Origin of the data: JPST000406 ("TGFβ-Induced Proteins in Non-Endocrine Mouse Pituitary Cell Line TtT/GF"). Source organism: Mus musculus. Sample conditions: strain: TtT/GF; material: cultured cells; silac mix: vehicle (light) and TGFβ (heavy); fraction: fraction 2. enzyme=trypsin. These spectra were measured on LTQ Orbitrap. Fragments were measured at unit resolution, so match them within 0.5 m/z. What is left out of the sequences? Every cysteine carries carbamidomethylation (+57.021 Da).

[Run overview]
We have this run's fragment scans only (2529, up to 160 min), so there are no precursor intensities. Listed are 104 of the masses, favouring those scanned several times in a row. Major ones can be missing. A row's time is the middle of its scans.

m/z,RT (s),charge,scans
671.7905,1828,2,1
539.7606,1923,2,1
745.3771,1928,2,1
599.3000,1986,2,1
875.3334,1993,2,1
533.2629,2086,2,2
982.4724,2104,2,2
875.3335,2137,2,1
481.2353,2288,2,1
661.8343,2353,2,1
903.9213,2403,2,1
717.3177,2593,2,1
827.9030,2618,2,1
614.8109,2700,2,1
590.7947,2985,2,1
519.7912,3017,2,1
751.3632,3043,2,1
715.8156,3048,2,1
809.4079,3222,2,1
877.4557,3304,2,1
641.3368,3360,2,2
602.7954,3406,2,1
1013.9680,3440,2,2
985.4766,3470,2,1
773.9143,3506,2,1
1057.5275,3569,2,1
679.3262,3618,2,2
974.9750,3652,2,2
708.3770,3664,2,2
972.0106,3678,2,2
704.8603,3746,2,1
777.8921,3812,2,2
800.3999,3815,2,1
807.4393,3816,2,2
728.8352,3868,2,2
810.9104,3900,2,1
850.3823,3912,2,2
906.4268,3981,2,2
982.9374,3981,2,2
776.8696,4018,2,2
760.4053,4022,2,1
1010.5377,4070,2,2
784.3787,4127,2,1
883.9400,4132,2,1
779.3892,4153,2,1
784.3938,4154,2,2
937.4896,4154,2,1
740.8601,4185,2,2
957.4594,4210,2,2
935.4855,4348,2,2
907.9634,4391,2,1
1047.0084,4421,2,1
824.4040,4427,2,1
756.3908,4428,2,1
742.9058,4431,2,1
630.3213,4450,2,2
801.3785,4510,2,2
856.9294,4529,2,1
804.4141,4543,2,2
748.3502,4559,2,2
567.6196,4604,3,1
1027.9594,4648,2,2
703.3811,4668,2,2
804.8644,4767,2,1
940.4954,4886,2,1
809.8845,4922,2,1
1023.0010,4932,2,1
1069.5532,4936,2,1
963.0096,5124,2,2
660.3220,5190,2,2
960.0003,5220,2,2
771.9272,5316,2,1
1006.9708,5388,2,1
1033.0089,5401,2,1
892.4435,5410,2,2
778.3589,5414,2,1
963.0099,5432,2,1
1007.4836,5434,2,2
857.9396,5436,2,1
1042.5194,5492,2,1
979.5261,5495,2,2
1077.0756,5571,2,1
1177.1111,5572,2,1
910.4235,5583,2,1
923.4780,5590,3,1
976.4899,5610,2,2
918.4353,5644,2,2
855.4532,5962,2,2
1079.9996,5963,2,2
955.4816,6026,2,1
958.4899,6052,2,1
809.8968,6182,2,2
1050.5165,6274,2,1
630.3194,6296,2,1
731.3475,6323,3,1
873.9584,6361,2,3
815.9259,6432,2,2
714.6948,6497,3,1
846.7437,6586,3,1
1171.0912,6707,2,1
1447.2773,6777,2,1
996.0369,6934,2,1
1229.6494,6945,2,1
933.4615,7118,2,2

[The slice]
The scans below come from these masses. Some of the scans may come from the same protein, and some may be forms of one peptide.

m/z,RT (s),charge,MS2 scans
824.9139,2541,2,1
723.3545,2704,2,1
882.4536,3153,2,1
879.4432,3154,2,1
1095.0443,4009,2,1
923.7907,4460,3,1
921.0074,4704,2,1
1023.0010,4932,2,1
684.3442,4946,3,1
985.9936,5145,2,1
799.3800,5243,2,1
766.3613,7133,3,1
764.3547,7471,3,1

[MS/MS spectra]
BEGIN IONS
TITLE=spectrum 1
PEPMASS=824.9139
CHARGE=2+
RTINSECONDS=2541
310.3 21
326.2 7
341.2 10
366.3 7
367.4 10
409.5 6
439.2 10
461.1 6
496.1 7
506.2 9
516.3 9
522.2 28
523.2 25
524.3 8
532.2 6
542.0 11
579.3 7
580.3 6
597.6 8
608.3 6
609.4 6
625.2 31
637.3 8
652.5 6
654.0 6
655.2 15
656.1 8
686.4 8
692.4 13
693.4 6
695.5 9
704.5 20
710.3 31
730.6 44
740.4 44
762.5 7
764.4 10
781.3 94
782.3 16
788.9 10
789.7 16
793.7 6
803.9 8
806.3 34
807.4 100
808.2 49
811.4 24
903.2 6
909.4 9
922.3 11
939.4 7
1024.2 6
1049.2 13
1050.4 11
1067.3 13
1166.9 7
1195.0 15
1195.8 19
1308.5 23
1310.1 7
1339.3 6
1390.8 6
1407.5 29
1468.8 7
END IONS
Marked peaks: 310.3 -> y2 +ER(+6), 439.2 -> y3 +E, 625.2 -> y5 +DA, 740.4 -> y6 +D, 811.4 -> y7 +A, 939.4 -> y8 +Q, 1067.3 -> y9 +Q, 1308.5 -> y11 +LQ, 655.2 -> y11++, 1407.5 -> y12 +V, 704.5 -> y12++, 341.2 -> b3 +IQV, 710.3 -> b6 +LQQ, 909.4 -> b8 +QA, 1468.8 -> b13, 608.3 -> y5-NH3, 922.3 -> y8-NH3, 695.5 -> y12-H2O++, 692.4 -> b6-H2O
Match: IQVLQQQADDAEER(+6) - secure, 99%

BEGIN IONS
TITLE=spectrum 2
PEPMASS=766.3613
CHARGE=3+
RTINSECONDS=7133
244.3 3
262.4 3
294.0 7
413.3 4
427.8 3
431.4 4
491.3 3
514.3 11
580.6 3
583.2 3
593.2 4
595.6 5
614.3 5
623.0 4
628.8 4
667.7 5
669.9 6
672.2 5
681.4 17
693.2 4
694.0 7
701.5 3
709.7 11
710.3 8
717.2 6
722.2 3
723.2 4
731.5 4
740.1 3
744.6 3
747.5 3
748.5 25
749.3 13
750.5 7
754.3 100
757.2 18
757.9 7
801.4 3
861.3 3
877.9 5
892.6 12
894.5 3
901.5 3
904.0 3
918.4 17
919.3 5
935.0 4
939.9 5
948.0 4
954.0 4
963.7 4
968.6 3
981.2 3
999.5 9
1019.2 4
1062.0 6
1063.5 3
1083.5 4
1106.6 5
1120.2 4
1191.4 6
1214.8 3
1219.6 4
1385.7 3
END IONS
Marked peaks: 413.3 -> y3 +MEK(+6), 514.3 -> y4 +T, 861.3 -> y7 +VFT, 918.4 -> y8 +G, 1106.6 -> y10 +ST, 244.3 -> b2 +WG, 701.5 -> b7, 1191.4 -> b11, 892.6 -> b17++, 681.4 -> b13-H2O++, 709.7 -> b14-H2O++, 999.5 -> b19-H2O++, 919.3 -> y8 M+1
Match: WGEAGAEYVVESTGVFTTMEK(+6) - secure, 99%

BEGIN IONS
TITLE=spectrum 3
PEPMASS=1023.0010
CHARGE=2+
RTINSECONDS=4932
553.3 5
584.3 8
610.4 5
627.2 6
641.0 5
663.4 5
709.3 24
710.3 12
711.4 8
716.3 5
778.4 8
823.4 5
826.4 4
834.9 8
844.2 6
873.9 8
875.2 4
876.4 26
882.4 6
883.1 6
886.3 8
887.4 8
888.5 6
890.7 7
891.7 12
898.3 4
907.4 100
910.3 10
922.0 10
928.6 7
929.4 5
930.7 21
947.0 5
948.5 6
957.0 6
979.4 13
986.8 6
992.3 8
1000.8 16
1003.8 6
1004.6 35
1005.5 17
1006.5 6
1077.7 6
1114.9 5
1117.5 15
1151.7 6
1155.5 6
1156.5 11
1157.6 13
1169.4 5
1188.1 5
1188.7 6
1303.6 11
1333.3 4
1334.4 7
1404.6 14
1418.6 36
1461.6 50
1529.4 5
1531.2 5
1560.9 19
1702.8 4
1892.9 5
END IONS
Marked peaks: 663.4 -> y5, 778.4 -> y6 +D, 891.7 -> y7 +I, 1077.7 -> y9 +AD, 1404.6 -> y12 +PTE, 1461.6 -> y13 +G, 1560.9 -> y14 +V, 907.4 -> y17++ +PGV, 584.3 -> b6, 1188.7 -> y10-H2O
Match: CAPGVVGPTEADIDFDIIR - secure, 99%

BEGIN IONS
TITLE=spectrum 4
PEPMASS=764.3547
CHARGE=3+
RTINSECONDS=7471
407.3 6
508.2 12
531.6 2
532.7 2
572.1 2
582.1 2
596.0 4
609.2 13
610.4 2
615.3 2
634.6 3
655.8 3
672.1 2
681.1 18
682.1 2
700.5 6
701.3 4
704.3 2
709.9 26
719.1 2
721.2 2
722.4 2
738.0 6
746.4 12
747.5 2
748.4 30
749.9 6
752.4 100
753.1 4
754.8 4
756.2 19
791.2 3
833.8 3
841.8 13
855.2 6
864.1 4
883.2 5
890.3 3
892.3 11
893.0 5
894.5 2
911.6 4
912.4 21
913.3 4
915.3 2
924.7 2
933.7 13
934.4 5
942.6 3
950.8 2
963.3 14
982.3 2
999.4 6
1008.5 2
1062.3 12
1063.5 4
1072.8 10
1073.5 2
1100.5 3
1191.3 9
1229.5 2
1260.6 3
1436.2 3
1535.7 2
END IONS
Against scan 2, the neutral mass is about 6.02 Da lighter. Recurring here: that scan's b11 and b17++. Shifted by that mass: scan 2's y4 to 508.2, y7 to 855.2, y8 to 912.4, y10 to 1100.5.
Marked peaks: 508.2 -> y4, 609.2 -> y5 +T, 756.2 -> y6 +F, 855.2 -> y7 +V, 912.4 -> y8 +G, 1100.5 -> y10 +ST, 1229.5 -> y11 +E, 615.3 -> y11++, 572.1 -> b6, 864.1 -> b8 +EY, 963.3 -> b9 +V, 1062.3 -> b10 +V, 531.6 -> b10++, 1191.3 -> b11 +E, 1535.7 -> b15, 841.8 -> b16++ +F, 892.3 -> b17++ +T, 1008.5 -> b19++ +TM, 1072.8 -> b20++ +E, 681.1 -> b13-H2O++, 709.9 -> b14-H2O++, 933.7 -> b18-H2O++, 610.4 -> y5 M+1, 913.3 -> y8 M+1
Match: WGEAGAEYVVESTGVFTTMEK - secure, 99%

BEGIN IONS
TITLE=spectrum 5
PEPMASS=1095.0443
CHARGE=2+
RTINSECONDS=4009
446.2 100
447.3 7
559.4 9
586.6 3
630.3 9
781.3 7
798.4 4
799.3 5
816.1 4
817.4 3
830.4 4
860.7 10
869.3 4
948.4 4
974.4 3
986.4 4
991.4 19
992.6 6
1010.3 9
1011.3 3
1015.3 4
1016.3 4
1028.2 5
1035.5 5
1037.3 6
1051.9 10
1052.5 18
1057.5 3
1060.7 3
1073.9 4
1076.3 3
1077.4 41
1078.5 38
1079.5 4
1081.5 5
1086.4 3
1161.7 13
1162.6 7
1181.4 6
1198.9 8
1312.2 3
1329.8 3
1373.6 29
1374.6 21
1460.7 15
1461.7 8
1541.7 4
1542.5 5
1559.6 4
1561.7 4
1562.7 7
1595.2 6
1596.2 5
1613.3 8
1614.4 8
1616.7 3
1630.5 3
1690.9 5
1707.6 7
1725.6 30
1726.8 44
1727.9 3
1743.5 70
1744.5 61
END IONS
Marked peaks: 446.2 -> y4, 559.4 -> y5 +L, 630.3 -> y6 +A, 860.7 -> y8 +TE, 991.4 -> y9 +M, 1161.7 -> y11 +GI, 1373.6 -> y13 +PD, 1460.7 -> y14 +S, 1561.7 -> y15 +T, 781.3 -> y15++, 1690.9 -> y16 +E, 1028.2 -> b9, 1559.6 -> b14, 1630.5 -> b15 +A, 1743.5 -> b16 +L, 798.4 -> b7-H2O, 799.3 -> b7-NH3, 1010.3 -> b9-H2O, 1181.4 -> b11-NH3, 1541.7 -> b14-H2O, 1542.5 -> b14-NH3, 1726.8 -> b16-NH3, 447.3 -> y4 M+1, 992.6 -> y9 M+1, 1162.6 -> y11 M+1, 1374.6 -> y13 M+1, 1461.7 -> y14 M+1, 1727.9 -> b16-NH3 M+1, 1744.5 -> b16 M+1
Match: QLQEETSPDGIMTEALPPAR(+6) - secure, 99%

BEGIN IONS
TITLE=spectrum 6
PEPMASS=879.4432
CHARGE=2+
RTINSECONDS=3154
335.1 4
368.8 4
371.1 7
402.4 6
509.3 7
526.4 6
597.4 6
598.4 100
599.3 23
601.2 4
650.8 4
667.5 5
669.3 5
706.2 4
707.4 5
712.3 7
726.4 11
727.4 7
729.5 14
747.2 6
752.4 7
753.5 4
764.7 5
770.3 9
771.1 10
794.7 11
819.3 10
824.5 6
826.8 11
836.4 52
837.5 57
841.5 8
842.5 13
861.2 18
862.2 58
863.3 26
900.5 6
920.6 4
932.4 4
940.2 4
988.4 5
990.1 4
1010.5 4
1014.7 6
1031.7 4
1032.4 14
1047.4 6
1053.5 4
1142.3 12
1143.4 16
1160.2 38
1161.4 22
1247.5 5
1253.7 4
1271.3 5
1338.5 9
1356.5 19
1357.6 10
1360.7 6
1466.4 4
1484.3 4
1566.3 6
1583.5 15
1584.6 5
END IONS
Marked peaks: 402.4 -> y3 +QVR, 598.4 -> y5 +PV, 669.3 -> y6 +A, 726.4 -> y7 +G, 841.5 -> y8 +D, 988.4 -> y9 +F, 794.7 -> y14++, 770.3 -> b7, 1032.4 -> b9 +FD, 1160.2 -> b11 +GA, 1356.5 -> b13 +PV, 1583.5 -> b15 +QV, 752.4 -> b7-H2O, 900.5 -> b8-NH3, 1142.3 -> b11-H2O, 1143.4 -> b11-NH3, 1338.5 -> b13-H2O, 371.1 -> a4, 599.3 -> y5 M+1, 727.4 -> y7 M+1, 753.5 -> b7-H2O M+1, 1357.6 -> b13 M+1, 1584.6 -> b15 M+1
Match: AVEVDQQFDGAPVQVR - secure, 99%

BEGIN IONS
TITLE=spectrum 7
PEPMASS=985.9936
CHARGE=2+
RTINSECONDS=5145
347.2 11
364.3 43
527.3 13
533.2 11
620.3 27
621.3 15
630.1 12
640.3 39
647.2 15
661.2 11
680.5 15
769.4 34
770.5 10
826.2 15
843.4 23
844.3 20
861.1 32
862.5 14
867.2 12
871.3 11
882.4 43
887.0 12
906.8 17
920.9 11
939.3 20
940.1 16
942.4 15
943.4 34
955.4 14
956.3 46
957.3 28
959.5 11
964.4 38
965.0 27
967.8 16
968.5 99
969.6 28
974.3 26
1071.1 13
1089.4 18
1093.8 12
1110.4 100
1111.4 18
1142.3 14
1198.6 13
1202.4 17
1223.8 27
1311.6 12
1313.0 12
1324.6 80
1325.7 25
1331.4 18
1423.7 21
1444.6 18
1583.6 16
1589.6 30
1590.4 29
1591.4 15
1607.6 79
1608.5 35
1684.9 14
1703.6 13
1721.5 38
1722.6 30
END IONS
Marked peaks: 364.3 -> y3 +NPK(+6), 527.3 -> y4 +Y, 640.3 -> y5 +L, 769.4 -> y6 +E, 882.4 -> y7 +L, 1110.4 -> y9 +LD, 1223.8 -> y10 +L, 1324.6 -> y11 +T, 1423.7 -> y12 +V, 1583.6 -> y13 +C, 1684.9 -> y14 +T, 647.2 -> b6, 861.1 -> b8 +TL, 974.3 -> b9 +L, 1089.4 -> b10 +D, 1202.4 -> b11 +L, 1331.4 -> b12 +E, 1444.6 -> b13 +L, 1607.6 -> b14 +Y, 1721.5 -> b15 +N, 630.1 -> b6-NH3, 956.3 -> b9-H2O, 1589.6 -> b14-H2O, 1703.6 -> b15-H2O, 843.4 -> b8-H2O or y14++, 770.5 -> y6 M+1, 1111.4 -> y9 M+1, 1325.7 -> y11 M+1, 1590.4 -> b14-H2O M+1, 1608.5 -> b14 M+1, 1722.6 -> b15 M+1
Match: NGDTCVTLLDLELYNPK(+6) - secure, 99%

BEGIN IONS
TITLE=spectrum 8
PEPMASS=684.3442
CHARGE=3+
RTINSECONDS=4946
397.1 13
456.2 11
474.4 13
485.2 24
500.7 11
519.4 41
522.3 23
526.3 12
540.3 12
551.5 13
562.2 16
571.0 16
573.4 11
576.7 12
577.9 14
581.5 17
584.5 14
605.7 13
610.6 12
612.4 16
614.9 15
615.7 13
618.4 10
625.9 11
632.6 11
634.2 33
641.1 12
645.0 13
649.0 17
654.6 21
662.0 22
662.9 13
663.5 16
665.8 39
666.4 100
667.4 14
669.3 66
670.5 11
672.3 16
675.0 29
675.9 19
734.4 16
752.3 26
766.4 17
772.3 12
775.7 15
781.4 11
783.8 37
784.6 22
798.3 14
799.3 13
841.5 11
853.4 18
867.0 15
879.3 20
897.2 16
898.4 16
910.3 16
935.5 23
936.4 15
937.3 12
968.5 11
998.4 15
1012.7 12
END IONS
Marked peaks: 522.3 -> y4, 669.3 -> y5 +F, 734.4 -> y13++, 783.8 -> y14++ +V, 485.2 -> b5, 968.5 -> b10, 577.9 -> b12++ +AD, 634.2 -> b13++ +I, 879.3 -> b17++, 766.4 -> y6-H2O, 670.5 -> y5 M+1
Match: CAPGVVGPTEADIDFDIIR(+6) - secure, 99%

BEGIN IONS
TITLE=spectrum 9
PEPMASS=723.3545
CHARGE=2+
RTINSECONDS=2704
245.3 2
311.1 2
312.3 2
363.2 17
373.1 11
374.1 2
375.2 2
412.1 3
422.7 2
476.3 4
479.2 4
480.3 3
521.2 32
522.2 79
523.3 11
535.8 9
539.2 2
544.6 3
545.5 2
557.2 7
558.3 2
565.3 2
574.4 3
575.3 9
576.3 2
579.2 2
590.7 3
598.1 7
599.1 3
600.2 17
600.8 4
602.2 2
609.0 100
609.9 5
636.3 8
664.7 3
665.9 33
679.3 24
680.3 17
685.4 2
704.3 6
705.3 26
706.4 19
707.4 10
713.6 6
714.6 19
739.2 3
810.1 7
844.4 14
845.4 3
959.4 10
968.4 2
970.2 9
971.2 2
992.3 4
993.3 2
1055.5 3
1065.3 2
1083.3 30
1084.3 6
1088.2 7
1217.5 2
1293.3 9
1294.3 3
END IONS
Marked peaks: 363.2 -> y3 +PIK(+6), 476.3 -> y4 +I, 636.3 -> y5 +C, 844.4 -> y7 +HA, 422.7 -> y7++, 959.4 -> y8 +D, 544.6 -> y9++ +E, 1217.5 -> y10 +E, 609.0 -> y10++, 665.9 -> y11++ +L, 602.2 -> b5, 739.2 -> b6 +H, 810.1 -> b7 +A, 970.2 -> b8 +C, 1083.3 -> b9 +I, 590.7 -> b10++ +P, 1293.3 -> b11 +I, 535.8 -> y9-H2O++, 600.2 -> y10-H2O++, 1065.3 -> b9-H2O, 845.4 -> y7 M+1, 971.2 -> b8 M+1, 1084.3 -> b9 M+1, 1294.3 -> b11 M+1
Match: DLEEDHACIPIK(+6) - secure, 99%

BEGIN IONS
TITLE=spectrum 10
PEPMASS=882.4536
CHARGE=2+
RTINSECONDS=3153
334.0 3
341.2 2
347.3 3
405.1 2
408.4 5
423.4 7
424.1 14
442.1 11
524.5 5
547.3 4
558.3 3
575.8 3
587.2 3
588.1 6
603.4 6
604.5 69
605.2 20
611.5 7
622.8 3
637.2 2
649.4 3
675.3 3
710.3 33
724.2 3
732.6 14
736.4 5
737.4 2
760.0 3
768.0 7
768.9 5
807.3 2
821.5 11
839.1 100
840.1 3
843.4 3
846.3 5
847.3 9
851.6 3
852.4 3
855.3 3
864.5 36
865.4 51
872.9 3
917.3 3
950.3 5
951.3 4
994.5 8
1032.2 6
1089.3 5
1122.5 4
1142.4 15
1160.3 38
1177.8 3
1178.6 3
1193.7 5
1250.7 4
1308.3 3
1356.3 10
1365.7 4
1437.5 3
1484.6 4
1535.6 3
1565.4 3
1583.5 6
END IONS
Against scan 6, this peptide measures about 6.02 Da heavier. Shared peaks include that scan's b9, b11, b13 and b15. Shifted by that mass: scan 6's y5 to 604.5, y6 to 675.3, y8 to 847.3, y9 to 994.5.
Marked peaks: 604.5 -> y5, 675.3 -> y6 +A, 847.3 -> y8 +DG, 424.1 -> y8++, 994.5 -> y9 +F, 1122.5 -> y10 +Q, 1250.7 -> y11 +Q, 1365.7 -> y12 +D, 917.3 -> b8, 1032.2 -> b9 +D, 1089.3 -> b10 +G, 1160.3 -> b11 +A, 1356.3 -> b13 +PV, 1484.6 -> b14 +Q, 1583.5 -> b15 +V, 587.2 -> y5-NH3, 1142.4 -> b11-H2O, 732.6 -> y7 or y13++
Match: AVEVDQQFDGAPVQVR(+6) - secure, 99%

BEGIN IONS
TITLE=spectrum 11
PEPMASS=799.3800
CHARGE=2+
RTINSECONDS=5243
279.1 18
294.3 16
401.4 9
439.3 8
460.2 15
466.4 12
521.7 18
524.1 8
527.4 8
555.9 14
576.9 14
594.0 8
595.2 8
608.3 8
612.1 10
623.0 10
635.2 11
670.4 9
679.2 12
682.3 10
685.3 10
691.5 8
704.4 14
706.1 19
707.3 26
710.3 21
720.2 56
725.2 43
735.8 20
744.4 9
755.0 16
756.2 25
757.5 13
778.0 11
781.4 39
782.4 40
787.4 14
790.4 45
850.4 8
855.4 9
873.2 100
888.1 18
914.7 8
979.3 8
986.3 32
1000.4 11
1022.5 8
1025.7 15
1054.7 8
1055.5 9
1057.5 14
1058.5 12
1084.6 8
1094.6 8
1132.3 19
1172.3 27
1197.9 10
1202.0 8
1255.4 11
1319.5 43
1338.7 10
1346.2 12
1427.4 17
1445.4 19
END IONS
Marked peaks: 595.2 -> y5, 710.3 -> y6 +D, 873.2 -> y7 +Y, 986.3 -> y8 +L, 1057.5 -> y9 +A, 1172.3 -> y10 +D, 1319.5 -> y11 +F, 279.1 -> b2 +MF, 612.1 -> b5 +FDA, 725.2 -> b6 +L, 888.1 -> b7 +Y, 1132.3 -> b9 +DE, 1346.2 -> b11 +DV, 1445.4 -> b12 +V, 524.1 -> b4-NH3, 594.0 -> b5-H2O, 1427.4 -> b12-H2O, 790.4 -> parent-H2O++, 1058.5 -> y9 M+1
Match: MFFDALYDEDVVK(+6) - secure, 99%

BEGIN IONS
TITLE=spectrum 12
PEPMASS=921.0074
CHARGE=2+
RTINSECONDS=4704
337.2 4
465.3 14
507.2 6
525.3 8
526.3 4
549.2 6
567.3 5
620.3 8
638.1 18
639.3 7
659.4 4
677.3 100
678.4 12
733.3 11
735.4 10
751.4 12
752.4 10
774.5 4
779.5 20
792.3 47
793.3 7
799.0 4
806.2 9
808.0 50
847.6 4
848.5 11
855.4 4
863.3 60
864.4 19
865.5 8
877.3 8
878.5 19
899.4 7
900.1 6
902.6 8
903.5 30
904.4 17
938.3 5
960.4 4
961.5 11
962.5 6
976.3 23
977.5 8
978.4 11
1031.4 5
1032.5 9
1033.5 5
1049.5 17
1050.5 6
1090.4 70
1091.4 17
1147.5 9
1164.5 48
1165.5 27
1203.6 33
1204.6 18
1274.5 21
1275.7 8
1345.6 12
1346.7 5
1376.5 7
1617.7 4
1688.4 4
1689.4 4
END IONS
Marked peaks: 337.2 -> y3 +LAK(+6), 465.3 -> y5 +GA, 677.3 -> y7 +PD, 792.3 -> y8 +D, 863.3 -> y9 +A, 976.3 -> y10 +L, 1090.4 -> y11 +N, 1203.6 -> y12 +I, 1274.5 -> y13 +A, 1345.6 -> y14 +A, 779.5 -> y16++ +PD, 808.0 -> y17++ +G, 567.3 -> b6, 638.1 -> b7 +A, 751.4 -> b8 +I, 978.4 -> b10 +NL, 1049.5 -> b11 +A, 1164.5 -> b12 +D, 1376.5 -> b14 +PD, 1617.7 -> b17 +GAL, 855.4 -> y18-H2O++, 549.2 -> b6-H2O, 620.3 -> b7-H2O, 733.3 -> b8-H2O, 960.4 -> b10-H2O, 961.5 -> b10-NH3, 1031.4 -> b11-H2O, 1032.5 -> b11-NH3, 1147.5 -> b12-NH3, 639.3 -> b7 M+1, 678.4 -> y7 M+1, 793.3 -> y8 M+1, 962.5 -> b10-NH3 M+1, 1033.5 -> b11-NH3 M+1, 1050.5 -> b11 M+1, 1091.4 -> y11 M+1, 1165.5 -> b12 M+1, 1204.6 -> y12 M+1, 1346.7 -> y14 M+1
Match: LLGPDAAINLADPDGALAK(+6) - secure, 99%

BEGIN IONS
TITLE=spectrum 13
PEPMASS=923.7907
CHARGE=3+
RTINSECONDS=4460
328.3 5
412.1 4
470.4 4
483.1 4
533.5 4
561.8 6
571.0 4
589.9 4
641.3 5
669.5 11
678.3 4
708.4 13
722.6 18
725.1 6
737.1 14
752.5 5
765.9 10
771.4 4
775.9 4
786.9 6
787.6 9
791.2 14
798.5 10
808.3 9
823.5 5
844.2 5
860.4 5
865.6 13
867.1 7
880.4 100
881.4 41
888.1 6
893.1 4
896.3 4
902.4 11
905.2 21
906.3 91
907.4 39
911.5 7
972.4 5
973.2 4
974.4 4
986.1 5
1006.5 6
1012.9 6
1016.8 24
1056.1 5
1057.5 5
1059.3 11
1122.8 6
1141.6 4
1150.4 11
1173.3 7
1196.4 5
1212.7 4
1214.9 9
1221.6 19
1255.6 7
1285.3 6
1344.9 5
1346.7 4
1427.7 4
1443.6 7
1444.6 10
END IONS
Marked peaks: 328.3 -> y2 +FR(+6), 669.5 -> y6, 798.5 -> y7 +E, 911.5 -> y8 +I, 533.5 -> y10++ +PG, 1122.8 -> y11 +G, 787.6 -> y14++ +QCY, 865.6 -> y16++ +GV, 1016.8 -> y19++ +DTS, 1150.4 -> y22++ +PAV, 1214.9 -> y23++ +E, 470.4 -> b4, 1221.6 -> b24++, 1427.7 -> y13-H2O, 1212.7 -> b24-H2O++
Match: LQVEPAVDTSGVQCYGPGIEGQGVFR(+6) - probable, 90%

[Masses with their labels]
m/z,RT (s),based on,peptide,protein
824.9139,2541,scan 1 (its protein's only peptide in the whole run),IQVLQQQADDAEER(+6),Tpm3-rs7 (rests on one peptide)
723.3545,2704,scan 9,DLEEDHACIPIK(+6),Eef2
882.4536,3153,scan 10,AVEVDQQFDGAPVQVR(+6),Avil
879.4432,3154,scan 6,AVEVDQQFDGAPVQVR,Avil
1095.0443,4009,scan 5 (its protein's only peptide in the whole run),QLQEETSPDGIMTEALPPAR(+6),Ndufb9 (rests on one peptide)
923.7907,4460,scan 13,LQVEPAVDTSGVQCYGPGIEGQGVFR(+6),Flna
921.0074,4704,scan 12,LLGPDAAINLADPDGALAK(+6),Dctn2
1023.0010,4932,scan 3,CAPGVVGPTEADIDFDIIR,Flna
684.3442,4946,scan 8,CAPGVVGPTEADIDFDIIR(+6),Flna
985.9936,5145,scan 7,NGDTCVTLLDLELYNPK(+6),Lrp1
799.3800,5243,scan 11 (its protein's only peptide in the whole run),MFFDALYDEDVVK(+6),Eif4g1 (rests on one peptide)
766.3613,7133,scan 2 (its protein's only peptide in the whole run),WGEAGAEYVVESTGVFTTMEK(+6),Gapdh (rests on one peptide)
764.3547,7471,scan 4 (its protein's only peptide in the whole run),WGEAGAEYVVESTGVFTTMEK,Gapdh (rests on one peptide)

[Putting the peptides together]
- Scans 3, 8 and 13: 2 peptides of Filamin-A (Flna, Q8BTM8). These scans cover residues 810-828 and 1247-1272 of its 2647 residues.